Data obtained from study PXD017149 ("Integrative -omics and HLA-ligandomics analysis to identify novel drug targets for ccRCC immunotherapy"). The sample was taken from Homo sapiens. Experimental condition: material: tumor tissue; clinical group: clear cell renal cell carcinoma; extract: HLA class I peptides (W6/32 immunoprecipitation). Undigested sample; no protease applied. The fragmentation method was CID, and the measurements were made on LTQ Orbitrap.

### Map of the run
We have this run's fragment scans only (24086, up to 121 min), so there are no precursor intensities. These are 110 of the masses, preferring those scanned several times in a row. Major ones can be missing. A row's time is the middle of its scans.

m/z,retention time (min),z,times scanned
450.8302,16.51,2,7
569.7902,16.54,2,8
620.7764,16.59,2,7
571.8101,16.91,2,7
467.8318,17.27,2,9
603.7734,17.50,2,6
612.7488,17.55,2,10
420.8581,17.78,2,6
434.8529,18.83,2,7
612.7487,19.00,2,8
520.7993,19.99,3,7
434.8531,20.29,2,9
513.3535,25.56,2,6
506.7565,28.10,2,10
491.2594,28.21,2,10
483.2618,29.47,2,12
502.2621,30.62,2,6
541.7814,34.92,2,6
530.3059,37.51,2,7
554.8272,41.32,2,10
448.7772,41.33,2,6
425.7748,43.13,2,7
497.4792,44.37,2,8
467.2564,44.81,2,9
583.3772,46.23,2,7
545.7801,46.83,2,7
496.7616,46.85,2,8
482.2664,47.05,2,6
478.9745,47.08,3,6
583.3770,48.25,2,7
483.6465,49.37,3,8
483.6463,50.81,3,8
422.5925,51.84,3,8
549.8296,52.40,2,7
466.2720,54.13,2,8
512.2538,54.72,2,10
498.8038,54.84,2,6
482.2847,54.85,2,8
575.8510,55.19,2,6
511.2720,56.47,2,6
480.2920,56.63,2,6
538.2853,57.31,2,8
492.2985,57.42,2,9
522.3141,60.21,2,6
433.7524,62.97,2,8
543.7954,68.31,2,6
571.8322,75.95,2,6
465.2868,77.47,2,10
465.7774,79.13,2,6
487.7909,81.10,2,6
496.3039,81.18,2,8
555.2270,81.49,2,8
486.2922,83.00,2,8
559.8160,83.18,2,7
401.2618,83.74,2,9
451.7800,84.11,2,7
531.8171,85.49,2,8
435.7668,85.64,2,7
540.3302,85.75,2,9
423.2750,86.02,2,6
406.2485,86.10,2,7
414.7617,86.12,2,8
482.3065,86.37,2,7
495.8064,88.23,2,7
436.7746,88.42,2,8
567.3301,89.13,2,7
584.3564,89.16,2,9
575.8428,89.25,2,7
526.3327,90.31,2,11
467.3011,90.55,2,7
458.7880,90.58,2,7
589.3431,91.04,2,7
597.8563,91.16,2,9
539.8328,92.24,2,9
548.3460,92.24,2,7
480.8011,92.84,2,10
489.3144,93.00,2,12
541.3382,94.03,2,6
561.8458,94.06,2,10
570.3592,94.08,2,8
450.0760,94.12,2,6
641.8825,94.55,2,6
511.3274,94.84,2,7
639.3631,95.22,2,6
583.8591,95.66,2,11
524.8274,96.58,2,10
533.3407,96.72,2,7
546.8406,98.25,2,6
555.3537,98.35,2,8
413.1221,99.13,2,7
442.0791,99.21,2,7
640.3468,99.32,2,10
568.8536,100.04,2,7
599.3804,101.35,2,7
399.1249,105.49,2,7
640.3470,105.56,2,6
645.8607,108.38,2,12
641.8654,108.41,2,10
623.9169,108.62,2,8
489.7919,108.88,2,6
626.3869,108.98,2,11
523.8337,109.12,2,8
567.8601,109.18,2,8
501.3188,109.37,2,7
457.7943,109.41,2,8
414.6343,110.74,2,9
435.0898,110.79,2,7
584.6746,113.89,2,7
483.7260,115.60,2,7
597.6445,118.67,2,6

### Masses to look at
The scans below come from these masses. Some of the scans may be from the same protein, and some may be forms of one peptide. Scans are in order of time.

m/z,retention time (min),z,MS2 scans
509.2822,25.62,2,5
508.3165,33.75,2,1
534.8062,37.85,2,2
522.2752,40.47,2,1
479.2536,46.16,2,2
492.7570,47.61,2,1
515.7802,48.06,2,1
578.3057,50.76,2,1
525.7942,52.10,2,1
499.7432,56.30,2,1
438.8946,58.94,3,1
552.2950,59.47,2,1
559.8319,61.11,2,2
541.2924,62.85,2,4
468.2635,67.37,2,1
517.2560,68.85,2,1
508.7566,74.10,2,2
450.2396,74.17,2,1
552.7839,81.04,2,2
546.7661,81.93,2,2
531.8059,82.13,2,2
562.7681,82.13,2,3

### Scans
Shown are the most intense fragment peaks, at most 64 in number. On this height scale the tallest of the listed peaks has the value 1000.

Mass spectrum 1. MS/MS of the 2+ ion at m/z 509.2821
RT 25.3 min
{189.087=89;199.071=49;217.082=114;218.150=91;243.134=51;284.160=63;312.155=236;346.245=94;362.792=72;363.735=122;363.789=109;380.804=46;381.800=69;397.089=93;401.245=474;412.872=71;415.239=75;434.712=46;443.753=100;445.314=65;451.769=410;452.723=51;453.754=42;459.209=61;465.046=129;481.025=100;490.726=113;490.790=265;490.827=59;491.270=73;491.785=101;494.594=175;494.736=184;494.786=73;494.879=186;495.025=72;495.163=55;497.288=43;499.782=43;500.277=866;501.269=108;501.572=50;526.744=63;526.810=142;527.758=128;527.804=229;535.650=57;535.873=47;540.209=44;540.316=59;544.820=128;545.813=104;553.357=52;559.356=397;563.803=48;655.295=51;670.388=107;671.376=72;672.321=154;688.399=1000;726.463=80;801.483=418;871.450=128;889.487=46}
Candidate sequences:
* DTIENVKAK (prob. 0.99)
Source protein: Ubiquitin-ribosomal protein eL40 fusion protein (UBA52, P62987) (or a close relative)
Interpreted peaks:
688.399	y6
500.277	prec-H2O²⁺
401.245	y7²⁺
801.483	y7
451.769	y8²⁺
559.356	y5
312.155	b3-H2O
672.321	b6
871.450	b8
217.082	b2
670.388	y6-H2O
346.245	y3
218.150	y2
189.087	a2
671.376	y6-NH3
445.314	y4
459.209	b4
655.295	b6-NH3
243.134	int. IE
199.071	b2-H2O

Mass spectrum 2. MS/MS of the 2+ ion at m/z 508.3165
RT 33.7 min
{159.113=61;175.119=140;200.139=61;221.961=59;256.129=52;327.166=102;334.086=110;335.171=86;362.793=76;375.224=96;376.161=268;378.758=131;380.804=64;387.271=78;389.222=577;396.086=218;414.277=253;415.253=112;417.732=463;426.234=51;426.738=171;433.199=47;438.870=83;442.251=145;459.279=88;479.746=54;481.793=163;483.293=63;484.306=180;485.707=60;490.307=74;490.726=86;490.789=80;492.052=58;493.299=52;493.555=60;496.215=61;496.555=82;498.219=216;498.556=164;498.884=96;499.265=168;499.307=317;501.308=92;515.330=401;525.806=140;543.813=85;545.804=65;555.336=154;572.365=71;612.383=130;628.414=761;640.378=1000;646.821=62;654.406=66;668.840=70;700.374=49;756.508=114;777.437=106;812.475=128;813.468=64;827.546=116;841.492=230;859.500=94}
Candidate sequences:
* STAKIQIVR (prob. 0.99)
Source protein: 2'-5'-oligoadenylate synthase 2 (OAS2, P29728)
Interpreted peaks:
628.414	y5
515.330	y4
499.307	prec-H2O²⁺
414.277	y7²⁺
175.119	y1
378.758	y6²⁺
827.546	y7
756.508	y6
501.308	b5
387.271	y3
483.293	b5-H2O

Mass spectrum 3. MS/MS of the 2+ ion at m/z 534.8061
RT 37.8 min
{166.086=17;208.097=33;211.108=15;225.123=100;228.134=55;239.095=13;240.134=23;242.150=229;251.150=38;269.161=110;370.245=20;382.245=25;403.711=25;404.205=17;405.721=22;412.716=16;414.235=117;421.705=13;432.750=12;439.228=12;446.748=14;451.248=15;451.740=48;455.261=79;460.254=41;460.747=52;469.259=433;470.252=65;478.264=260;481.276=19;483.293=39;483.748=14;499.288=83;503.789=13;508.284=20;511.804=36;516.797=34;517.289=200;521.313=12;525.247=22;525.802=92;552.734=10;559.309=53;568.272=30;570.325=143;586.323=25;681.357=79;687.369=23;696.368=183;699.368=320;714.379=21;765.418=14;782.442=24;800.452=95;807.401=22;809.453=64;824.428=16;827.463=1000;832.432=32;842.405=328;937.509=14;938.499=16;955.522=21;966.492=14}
Candidate sequences:
* IQKESTLHL (prob. 0.99)
Source protein: Ubiquitin-ribosomal protein eL40 fusion protein (UBA52, P62987) (or a close relative)
Interpreted peaks:
827.463	y7
469.259	b8²⁺
699.368	y6
478.264	y8²⁺
242.150	b2
570.325	y5
414.235	y7²⁺
269.161	y2
225.123	b2-NH3
800.452	b7
525.802	prec-H2O²⁺
499.288	b4
681.357	y6-H2O
809.453	y7-H2O
460.747	b8-NH3²⁺
460.254	b8-H2O²⁺
483.293	y4
251.150	y2-H2O
382.245	y3
586.323	b5
782.442	b7-H2O
687.369	b6
405.721	y7-NH3²⁺
955.522	y8
370.245	b3
481.276	b4-H2O
938.499	y8-NH3
937.509	b8
439.228	int. STLH

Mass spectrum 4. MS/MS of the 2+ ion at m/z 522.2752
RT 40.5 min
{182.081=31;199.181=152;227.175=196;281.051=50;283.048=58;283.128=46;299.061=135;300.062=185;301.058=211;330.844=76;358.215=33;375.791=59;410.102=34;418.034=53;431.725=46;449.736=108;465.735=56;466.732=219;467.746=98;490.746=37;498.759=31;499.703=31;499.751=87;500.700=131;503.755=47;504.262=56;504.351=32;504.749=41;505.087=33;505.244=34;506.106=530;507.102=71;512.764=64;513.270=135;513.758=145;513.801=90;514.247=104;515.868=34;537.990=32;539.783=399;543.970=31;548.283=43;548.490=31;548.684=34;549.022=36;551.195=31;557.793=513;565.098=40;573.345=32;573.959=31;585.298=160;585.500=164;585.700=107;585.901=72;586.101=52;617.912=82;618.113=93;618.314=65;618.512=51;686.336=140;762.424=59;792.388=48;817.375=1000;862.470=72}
Candidate sequences:
* IIMSKSTTY (prob. 0.99)
Source protein: Sister chromatid cohesion protein PDS5 homolog B (PDS5B, Q9NTI5)
Interpreted peaks:
817.375	y7
227.175	b2
199.181	a2
513.758	prec-NH3²⁺
686.336	y6
513.270	prec-H2O²⁺
862.470	b8
465.735	y8²⁺
283.128	y2
358.215	b3
573.345	b5
182.081	y1

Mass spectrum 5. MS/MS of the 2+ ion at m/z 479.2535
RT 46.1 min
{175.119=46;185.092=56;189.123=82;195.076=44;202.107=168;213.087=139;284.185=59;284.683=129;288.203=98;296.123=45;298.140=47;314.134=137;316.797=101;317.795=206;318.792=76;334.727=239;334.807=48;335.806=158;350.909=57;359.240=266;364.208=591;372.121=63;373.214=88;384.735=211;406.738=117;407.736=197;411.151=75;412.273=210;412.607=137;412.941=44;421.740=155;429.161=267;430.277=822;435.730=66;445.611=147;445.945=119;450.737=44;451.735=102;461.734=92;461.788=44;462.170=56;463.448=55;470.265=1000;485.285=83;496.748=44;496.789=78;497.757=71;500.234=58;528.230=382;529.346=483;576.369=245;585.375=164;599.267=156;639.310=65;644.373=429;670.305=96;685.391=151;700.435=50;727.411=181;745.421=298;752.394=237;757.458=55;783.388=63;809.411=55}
Candidate sequences:
* DPTDVAALR (prob. 0.99)
Source protein: TBC1 domain family member 20 (TBC1D20, Q96BZ9)
Interpreted peaks:
430.277	y4
364.208	y7-H2O²⁺
529.346	y5
644.373	y6
528.230	b5
745.421	y7
429.161	b4
359.240	y3
727.411	y7-H2O
599.267	b6
421.740	y8²⁺
213.087	b2
314.134	b3
288.203	y2
670.305	b7
373.214	y7²⁺
411.151	b4-H2O
783.388	b8
500.234	a5
185.092	a2
175.119	y1
296.123	b3-H2O
195.076	b2-H2O

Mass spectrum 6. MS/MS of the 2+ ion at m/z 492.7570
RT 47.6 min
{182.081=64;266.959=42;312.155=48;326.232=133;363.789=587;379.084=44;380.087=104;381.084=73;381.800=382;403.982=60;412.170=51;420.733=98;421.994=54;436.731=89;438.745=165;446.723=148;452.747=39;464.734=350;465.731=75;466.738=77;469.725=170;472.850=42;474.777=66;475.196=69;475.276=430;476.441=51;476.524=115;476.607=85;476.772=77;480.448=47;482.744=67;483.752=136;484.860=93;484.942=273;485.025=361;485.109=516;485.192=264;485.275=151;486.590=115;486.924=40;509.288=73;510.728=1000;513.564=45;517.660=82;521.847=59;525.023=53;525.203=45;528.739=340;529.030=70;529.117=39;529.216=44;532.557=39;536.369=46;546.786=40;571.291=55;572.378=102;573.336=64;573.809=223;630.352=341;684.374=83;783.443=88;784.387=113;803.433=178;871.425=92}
Candidate sequences:
* ISKLMTEY (prob. 0.45)
Source protein: Brefeldin A-inhibited guanine nucleotide-exchange protein 3 (ARFGEF3, Q5TH69), if the peptide is right
Interpreted peaks:
803.433	b7
483.752	prec-H2O²⁺
784.387	y6
871.425	y7
182.081	y1
573.336	b5
412.170	y3
525.203	y4-H2O

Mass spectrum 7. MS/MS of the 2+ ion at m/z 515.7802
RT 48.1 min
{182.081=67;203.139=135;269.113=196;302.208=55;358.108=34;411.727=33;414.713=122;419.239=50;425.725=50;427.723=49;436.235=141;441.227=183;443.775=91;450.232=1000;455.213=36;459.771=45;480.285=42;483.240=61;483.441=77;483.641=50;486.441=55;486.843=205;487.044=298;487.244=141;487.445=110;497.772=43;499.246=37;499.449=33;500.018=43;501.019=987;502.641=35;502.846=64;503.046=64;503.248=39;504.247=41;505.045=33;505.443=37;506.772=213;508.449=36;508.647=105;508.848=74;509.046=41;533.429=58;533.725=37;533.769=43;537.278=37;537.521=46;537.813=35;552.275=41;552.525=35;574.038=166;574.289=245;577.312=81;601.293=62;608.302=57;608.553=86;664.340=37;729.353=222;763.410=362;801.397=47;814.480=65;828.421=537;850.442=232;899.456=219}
Candidate sequences:
* SEERVQVAL (prob. 0.99)
Source protein: Cytoplasmic dynein 1 heavy chain 1 (DYNC1H1, Q14204)
Interpreted peaks:
450.232	b8²⁺
828.421	b7
729.353	b6
899.456	b8
506.772	prec-H2O²⁺
441.227	b8-H2O²⁺
203.139	y2
414.713	b7²⁺
814.480	y7
601.293	b5
302.208	y3
Another precursor seems to contribute: GSRLYSVSY, 2+, precursor 516.26. Ions: y1 182.081, y2 269.113, y4 455.213, b5 577.312, b6 664.340, b7 763.410, b8 850.442

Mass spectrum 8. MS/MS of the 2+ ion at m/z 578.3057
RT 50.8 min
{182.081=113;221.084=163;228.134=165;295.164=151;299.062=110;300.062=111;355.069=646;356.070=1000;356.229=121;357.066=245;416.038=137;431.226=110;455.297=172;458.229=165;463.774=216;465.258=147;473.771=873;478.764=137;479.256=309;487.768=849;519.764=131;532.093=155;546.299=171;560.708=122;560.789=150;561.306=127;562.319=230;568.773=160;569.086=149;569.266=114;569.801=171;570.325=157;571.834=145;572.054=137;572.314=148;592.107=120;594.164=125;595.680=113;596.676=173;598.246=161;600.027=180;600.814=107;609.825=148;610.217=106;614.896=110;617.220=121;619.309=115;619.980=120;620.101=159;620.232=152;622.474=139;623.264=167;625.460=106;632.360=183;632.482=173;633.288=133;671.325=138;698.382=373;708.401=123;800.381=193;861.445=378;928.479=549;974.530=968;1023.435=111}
Candidate sequences:
* VQKVDQYLY (prob. 0.99)
Source protein: Hexokinase-2 (HK2, P52789)
Interpreted peaks:
974.530	b8
487.768	b8²⁺
928.479	y7
861.445	b7
698.382	b6
479.256	b8-NH3²⁺
800.381	y6
455.297	b4
228.134	b2
458.229	y3
570.325	b5
295.164	y2
478.764	b8-H2O²⁺
519.764	y8-H2O²⁺
356.229	b3
569.266	y4-NH3
182.081	y1
431.226	b7²⁺

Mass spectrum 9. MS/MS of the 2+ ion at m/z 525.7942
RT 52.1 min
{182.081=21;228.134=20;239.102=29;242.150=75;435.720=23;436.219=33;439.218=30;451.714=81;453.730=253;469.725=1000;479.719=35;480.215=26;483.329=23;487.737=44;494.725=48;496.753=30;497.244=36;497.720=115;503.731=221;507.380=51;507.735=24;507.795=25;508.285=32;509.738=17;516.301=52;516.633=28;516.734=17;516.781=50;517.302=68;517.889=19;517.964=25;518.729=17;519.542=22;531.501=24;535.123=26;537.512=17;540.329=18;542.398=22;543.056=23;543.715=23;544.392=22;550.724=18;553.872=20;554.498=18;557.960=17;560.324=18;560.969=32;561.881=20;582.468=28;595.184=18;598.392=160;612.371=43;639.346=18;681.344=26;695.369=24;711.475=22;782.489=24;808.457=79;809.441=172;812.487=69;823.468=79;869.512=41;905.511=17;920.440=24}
Candidate sequences:
* LQKIESLGY (prob. 0.99)
Source protein: UDP-N-acetylglucosamine transferase subunit ALG13 (ALG13, Q9NP73)
Interpreted peaks:
809.441	y7
242.150	b2
812.487	b7
612.371	b5
869.512	b8
439.218	y4
239.102	y2
681.344	y6
483.329	b4
182.081	y1

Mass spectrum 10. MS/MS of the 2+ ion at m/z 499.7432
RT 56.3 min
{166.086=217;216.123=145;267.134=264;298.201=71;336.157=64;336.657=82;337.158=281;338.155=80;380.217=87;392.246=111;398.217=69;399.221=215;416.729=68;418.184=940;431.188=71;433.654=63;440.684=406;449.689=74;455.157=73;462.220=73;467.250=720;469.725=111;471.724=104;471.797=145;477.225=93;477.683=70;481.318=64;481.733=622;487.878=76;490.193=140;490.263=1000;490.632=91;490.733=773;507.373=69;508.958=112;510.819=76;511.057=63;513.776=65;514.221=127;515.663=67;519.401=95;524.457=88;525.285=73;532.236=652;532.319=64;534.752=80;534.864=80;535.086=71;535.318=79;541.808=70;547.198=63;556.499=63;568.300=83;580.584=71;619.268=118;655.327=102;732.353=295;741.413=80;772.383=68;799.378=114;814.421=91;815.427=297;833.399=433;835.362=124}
Candidate sequences:
* SQQSTSLTF (prob. 0.80)
* NTTNTSLTF (prob. 0.20)
Source protein: FERM, ARHGEF and pleckstrin domain-containing protein 1 (FARP1, Q9Y4F1), if the peptide is right
Interpreted peaks under the best match:
490.733	prec-H2O²⁺
467.250	y4
532.236	b5
833.399	b8
732.353	b7
267.134	y2
166.086	y1
514.221	b5-H2O
619.268	b6
655.327	y6
380.217	y3
568.300	y5
431.188	b4

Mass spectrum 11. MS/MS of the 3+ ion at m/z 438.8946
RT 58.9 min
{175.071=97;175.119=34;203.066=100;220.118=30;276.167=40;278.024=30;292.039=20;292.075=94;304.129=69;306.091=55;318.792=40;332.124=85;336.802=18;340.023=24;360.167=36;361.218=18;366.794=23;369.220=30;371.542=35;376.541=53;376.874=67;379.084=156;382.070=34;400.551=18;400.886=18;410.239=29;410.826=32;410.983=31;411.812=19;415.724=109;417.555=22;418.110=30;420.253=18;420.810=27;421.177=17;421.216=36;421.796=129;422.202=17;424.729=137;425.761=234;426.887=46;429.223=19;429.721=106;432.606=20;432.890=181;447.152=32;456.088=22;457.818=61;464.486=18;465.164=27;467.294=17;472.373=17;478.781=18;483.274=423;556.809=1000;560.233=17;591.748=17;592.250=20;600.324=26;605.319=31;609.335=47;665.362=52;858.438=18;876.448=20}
Candidate sequences:
* DSFDLKGIYTR (prob. 0.99)
Source protein: Carbohydrate sulfotransferase 9 (CHST9, Q7L1S5)
Interpreted peaks:
556.809	y9²⁺
483.274	y8²⁺
425.761	y7²⁺
432.890	prec-H2O³⁺
429.721	b8-H2O²⁺
203.066	b2
175.071	a2
332.124	b3-H2O
609.335	y5
276.167	y2
421.216	y3-H2O
371.542	y9³⁺
175.119	y1
447.152	b4-H2O
369.220	y6²⁺
220.118	y3²⁺
465.164	b4
600.324	y10²⁺
876.448	b8
400.886	y10³⁺ isotope
400.551	y10³⁺
858.438	b8-H2O
560.233	b5-H2O
422.202	y3-NH3

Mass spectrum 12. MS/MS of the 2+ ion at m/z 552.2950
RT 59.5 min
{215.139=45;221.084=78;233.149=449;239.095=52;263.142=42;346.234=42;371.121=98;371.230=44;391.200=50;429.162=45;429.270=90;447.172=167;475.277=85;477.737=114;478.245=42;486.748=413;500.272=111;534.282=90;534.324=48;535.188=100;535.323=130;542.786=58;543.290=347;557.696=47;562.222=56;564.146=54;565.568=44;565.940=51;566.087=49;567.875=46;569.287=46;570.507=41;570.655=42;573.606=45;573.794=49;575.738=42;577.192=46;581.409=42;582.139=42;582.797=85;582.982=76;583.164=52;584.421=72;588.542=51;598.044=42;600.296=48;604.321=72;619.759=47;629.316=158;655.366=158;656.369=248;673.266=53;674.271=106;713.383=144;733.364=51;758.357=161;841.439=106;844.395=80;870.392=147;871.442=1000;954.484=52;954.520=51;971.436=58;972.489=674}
Candidate sequences:
* KELEEEITL (prob. 0.99)
Source protein: Rho-associated protein kinase 2 (ROCK2, O75116)
Interpreted peaks:
871.442	b7
972.489	b8
233.149	y2
486.748	b8²⁺
543.290	prec-H2O²⁺
758.357	b6
629.316	b5
500.272	b4
475.277	y4
604.321	y5
954.484	b8-H2O
733.364	y6
215.139	y2-H2O
371.230	b3
346.234	y3

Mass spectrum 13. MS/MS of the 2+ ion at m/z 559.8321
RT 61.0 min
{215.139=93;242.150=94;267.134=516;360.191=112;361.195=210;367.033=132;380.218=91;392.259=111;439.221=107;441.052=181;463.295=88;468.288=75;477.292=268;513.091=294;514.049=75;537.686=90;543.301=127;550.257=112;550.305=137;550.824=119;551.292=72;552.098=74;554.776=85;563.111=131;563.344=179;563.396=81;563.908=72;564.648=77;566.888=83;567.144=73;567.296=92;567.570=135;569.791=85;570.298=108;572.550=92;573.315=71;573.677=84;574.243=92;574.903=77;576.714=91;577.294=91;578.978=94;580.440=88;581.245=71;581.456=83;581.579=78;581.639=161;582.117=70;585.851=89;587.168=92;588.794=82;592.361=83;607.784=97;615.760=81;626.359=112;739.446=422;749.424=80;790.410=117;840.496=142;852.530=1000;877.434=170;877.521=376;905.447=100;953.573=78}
Candidate sequences:
* IQKGQALITF (prob. 0.99)
Source protein: N-myc-interactor (NMI, Q13287)
Interpreted peaks:
852.530	b8
267.134	y2
739.446	b7
877.521	y8
477.292	b9²⁺
550.824	prec-H2O²⁺
626.359	b6
242.150	b2
380.218	y3
749.424	y7
953.573	b9
468.288	b9-H2O²⁺

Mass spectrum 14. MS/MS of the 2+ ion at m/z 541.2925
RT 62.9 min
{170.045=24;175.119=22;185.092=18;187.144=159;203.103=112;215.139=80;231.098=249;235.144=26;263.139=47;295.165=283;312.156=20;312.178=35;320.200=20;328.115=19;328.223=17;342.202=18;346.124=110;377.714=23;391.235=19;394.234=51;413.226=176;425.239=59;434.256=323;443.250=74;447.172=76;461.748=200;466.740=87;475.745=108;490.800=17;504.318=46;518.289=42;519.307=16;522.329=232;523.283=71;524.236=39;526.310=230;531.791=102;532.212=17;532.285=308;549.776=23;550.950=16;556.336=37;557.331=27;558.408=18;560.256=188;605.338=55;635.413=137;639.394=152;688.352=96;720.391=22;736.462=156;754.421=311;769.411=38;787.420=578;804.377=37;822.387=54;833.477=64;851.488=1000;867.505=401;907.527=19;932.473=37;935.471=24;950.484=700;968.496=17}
Candidate sequences:
* TEDTLKVYL (prob. 0.99)
Source protein: Collagen alpha-3(VI) chain (COL6A3, P12111)
Interpreted peaks:
851.488	y7
950.484	b8
787.420	b7
532.285	prec-H2O²⁺
295.165	y2
231.098	b2
522.329	y4
560.256	b5
187.144	int. TL-CO
736.462	y6
635.413	y5
203.103	a2
346.124	b3
475.745	b8²⁺
688.352	b6
466.740	b8-H2O²⁺
215.139	int. TL
447.172	b4
833.477	y7-H2O
394.234	y3
263.139	int. VY
504.318	y4-H2O
769.411	b7-H2O
932.473	b8-H2O
235.144	int. VY-CO
391.235	int. KVY
328.115	b3-H2O

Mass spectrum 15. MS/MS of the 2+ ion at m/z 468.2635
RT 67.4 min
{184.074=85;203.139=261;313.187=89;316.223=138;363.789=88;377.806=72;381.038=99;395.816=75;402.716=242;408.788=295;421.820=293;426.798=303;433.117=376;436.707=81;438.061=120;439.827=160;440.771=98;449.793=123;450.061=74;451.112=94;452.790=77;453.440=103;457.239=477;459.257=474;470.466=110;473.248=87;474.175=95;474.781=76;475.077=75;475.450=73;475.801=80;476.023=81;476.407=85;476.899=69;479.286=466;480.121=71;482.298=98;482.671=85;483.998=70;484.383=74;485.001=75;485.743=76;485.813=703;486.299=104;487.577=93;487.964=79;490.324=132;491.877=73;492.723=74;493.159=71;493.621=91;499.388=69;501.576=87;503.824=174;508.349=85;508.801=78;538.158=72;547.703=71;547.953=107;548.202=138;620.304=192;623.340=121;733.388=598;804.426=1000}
Candidate sequences:
* IAQGSYIAL (prob. 0.95)
Source protein: BOS complex subunit NOMO1 (NOMO1, Q15155) (or a close relative)
Interpreted peaks:
804.426	b8
733.388	b7
457.239	b5
459.257	prec-H2O²⁺
479.286	y4
203.139	y2
620.304	b6
316.223	y3
623.340	y6
313.187	b3

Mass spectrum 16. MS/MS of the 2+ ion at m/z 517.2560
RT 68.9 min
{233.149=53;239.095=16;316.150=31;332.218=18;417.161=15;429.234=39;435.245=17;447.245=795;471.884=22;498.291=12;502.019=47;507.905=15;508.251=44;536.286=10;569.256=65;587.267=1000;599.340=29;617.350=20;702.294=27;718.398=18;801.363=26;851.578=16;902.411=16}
Candidate sequences:
* GEETGIDVTL (prob. 0.99)
Source protein: Neuroblast differentiation-associated protein AHNAK (AHNAK, Q09666)
Interpreted peaks:
587.267	b6
447.245	y4
569.256	b6-H2O
233.149	y2
508.251	prec-H2O²⁺
429.234	y4-H2O
316.150	int. DVT
599.340	y6-H2O
702.294	b7
801.363	b8
617.350	y6
332.218	y3
718.398	y7
902.411	b9
417.161	b4

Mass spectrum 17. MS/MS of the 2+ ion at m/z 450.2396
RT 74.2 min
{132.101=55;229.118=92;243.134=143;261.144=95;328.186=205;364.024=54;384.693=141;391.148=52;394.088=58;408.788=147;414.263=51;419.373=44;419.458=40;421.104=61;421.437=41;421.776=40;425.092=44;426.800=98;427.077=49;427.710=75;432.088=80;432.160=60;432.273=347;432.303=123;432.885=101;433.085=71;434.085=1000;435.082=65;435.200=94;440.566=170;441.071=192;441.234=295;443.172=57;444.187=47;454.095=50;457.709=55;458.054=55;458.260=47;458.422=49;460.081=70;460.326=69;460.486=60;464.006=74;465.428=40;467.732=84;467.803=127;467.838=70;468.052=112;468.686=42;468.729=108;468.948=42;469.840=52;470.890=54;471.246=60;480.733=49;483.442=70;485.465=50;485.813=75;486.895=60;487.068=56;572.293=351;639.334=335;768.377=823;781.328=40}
Candidate sequences:
* VEVPDVEL (prob. 0.90)
Source protein: Neuroblast differentiation-associated protein AHNAK (AHNAK, Q09666)
Interpreted peaks:
768.377	b7
572.293	y5
639.334	b6
441.234	prec-H2O²⁺
328.186	b3
243.134	y2-H2O
261.144	y2
229.118	b2
132.101	y1

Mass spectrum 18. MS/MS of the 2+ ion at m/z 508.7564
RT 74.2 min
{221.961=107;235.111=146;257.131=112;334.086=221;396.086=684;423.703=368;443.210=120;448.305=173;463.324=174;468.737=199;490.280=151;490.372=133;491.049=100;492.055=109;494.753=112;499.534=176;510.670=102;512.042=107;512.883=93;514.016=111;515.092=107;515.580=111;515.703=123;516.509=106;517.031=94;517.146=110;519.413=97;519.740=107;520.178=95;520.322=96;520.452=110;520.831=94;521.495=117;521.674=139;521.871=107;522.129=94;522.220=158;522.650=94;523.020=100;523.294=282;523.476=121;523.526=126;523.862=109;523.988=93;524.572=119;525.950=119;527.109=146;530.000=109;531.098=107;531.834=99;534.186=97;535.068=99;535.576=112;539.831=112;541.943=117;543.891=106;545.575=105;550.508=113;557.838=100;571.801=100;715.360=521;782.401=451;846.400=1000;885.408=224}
Candidate sequences:
* AVMPHFVCL (prob. 0.99)
Source protein: Uncharacterized protein C11orf96 (C11orf96, Q7Z7L8)
Interpreted peaks:
846.400	y7
715.360	y6
782.401	b7
423.703	y7²⁺
885.408	b8
235.111	y2
443.210	b8²⁺

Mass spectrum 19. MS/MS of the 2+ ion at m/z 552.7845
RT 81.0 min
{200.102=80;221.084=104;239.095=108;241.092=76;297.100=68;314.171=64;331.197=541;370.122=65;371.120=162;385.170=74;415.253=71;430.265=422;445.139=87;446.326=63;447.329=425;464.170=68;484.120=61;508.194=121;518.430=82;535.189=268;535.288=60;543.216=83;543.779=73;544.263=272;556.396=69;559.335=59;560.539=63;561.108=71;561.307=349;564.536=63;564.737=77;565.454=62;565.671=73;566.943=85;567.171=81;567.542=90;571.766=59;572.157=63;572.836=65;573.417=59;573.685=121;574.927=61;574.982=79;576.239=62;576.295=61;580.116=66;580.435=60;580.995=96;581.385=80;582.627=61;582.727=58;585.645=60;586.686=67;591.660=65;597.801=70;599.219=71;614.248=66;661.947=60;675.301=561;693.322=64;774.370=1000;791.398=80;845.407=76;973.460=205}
Candidate sequences:
* AEITEMVAQL (prob. 0.99)
Source protein: FERM, ARHGEF and pleckstrin domain-containing protein 1 (FARP1, Q9Y4F1)
Interpreted peaks:
774.370	b7
675.301	b6
331.197	y3
430.265	y4
561.307	y5
544.263	b5
973.460	b9
791.398	y7
200.102	int. AQ
845.407	b8
543.779	prec-H2O²⁺
314.171	b3

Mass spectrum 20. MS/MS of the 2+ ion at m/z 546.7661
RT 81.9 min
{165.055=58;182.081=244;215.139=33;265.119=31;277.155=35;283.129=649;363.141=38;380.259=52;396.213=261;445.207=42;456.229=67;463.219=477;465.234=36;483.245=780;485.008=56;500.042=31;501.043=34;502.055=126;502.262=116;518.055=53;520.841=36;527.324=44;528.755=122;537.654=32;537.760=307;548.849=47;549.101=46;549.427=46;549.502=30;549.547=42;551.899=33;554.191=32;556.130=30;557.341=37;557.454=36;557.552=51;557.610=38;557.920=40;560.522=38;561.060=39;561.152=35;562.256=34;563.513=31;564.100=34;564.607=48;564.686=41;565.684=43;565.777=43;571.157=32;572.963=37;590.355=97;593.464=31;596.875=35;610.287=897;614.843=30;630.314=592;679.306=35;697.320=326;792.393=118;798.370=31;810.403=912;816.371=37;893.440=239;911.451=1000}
Candidate sequences:
* YLGEFSITY (prob. 0.99)
Source protein: Small ribosomal subunit protein uS19 (RPS15, P62841)
Interpreted peaks:
911.451	b8
810.403	b7
610.287	b5
483.245	y4
283.129	y2
630.314	y5
463.219	b4
697.320	b6
537.760	prec-H2O²⁺
396.213	y3
182.081	y1
893.440	b8-H2O
792.393	b7-H2O
445.207	b4-H2O
816.371	y7
465.234	y4-H2O
679.306	b6-H2O
277.155	b2
215.139	int. IT
265.119	y2-H2O
798.370	y7-H2O

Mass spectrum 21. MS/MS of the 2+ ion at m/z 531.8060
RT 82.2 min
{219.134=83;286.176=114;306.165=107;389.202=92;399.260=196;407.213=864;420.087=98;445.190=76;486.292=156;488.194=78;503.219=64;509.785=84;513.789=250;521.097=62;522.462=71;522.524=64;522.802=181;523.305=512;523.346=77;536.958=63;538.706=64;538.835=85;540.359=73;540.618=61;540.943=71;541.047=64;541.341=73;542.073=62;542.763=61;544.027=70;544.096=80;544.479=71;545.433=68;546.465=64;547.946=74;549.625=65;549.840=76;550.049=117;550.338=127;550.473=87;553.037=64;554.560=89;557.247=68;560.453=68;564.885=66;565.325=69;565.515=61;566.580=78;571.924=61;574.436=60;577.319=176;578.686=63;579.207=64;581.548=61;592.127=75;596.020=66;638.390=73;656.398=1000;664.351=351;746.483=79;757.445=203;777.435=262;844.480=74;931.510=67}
Candidate sequences:
* TAILSGITSSL (prob. 0.99)
Source protein: Aquaporin-1 (AQP1, P29972)
Interpreted peaks:
656.398	b7
407.213	y4
664.351	y7
777.435	y8
757.445	b8
399.260	b4
522.802	prec-H2O²⁺
577.319	y6
486.292	b5
286.176	b3
306.165	y3
389.202	y4-H2O
219.134	y2
844.480	b9
638.390	b7-H2O
931.510	b10

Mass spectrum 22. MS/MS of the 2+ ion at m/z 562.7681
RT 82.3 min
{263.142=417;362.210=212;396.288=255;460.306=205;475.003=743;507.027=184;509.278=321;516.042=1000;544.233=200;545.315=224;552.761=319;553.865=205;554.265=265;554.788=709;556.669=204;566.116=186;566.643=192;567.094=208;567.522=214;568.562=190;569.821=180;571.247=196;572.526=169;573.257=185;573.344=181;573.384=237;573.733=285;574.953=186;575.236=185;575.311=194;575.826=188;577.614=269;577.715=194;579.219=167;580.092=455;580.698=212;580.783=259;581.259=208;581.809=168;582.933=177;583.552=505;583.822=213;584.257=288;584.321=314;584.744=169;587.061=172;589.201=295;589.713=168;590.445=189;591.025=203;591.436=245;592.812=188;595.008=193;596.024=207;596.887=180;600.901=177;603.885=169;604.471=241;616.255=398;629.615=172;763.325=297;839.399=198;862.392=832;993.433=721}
Candidate sequences:
* GEVTNDFVML (prob. 0.99)
Source protein: Large ribosomal subunit protein uL3 (RPL3, P39023)
Interpreted peaks:
862.392	b8
993.433	b9
263.142	y2
616.255	b6
509.278	y4
763.325	b7
362.210	y3
839.399	y7

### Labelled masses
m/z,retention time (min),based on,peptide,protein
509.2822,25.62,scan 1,DTIENVKAK,UBA52 (or a close relative)
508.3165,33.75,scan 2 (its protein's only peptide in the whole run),STAKIQIVR,OAS2 (rests on one peptide)
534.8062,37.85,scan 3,IQKESTLHL,UBA52 (or a close relative)
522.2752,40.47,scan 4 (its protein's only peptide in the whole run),IIMSKSTTY,PDS5B (rests on one peptide)
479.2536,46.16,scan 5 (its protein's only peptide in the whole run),DPTDVAALR,TBC1D20 (rests on one peptide)
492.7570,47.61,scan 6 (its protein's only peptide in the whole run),ISKLMTEY (only a guess),"ARFGEF3, if the peptide is right (rests on one peptide)"
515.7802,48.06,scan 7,SEERVQVAL,DYNC1H1
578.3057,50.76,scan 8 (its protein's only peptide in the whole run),VQKVDQYLY,HK2 (rests on one peptide)
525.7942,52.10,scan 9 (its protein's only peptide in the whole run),LQKIESLGY,ALG13 (rests on one peptide)
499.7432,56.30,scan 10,SQQSTSLTF (uncertain),"FARP1, if the peptide is right"
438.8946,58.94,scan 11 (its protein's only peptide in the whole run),DSFDLKGIYTR,CHST9 (rests on one peptide)
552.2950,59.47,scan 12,KELEEEITL,ROCK2
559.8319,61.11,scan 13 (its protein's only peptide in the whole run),IQKGQALITF,NMI (rests on one peptide)
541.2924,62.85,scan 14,TEDTLKVYL,COL6A3
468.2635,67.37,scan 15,IAQGSYIAL,NOMO1 (or a close relative)
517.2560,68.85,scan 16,GEETGIDVTL,AHNAK
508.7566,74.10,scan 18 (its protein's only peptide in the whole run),AVMPHFVCL,C11orf96 (rests on one peptide)
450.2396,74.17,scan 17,VEVPDVEL,AHNAK
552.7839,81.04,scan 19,AEITEMVAQL,FARP1
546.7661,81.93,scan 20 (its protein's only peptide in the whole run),YLGEFSITY,RPS15 (rests on one peptide)
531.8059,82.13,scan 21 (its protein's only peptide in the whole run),TAILSGITSSL,AQP1 (rests on one peptide)
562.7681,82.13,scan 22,GEVTNDFVML,RPL3

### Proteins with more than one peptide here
- Scans 1 and 3: 2 peptides of Ubiquitin-ribosomal protein eL40 fusion protein (UBA52, P62987). These scans cover residues 21-29 and 61-69 of its 128 residues. Each could also come from a close relative.
- Scans 16 and 17: 2 peptides of Neuroblast differentiation-associated protein AHNAK (AHNAK, Q09666). These scans cover residues 446-455 and 1891-1898 of its 5890 residues.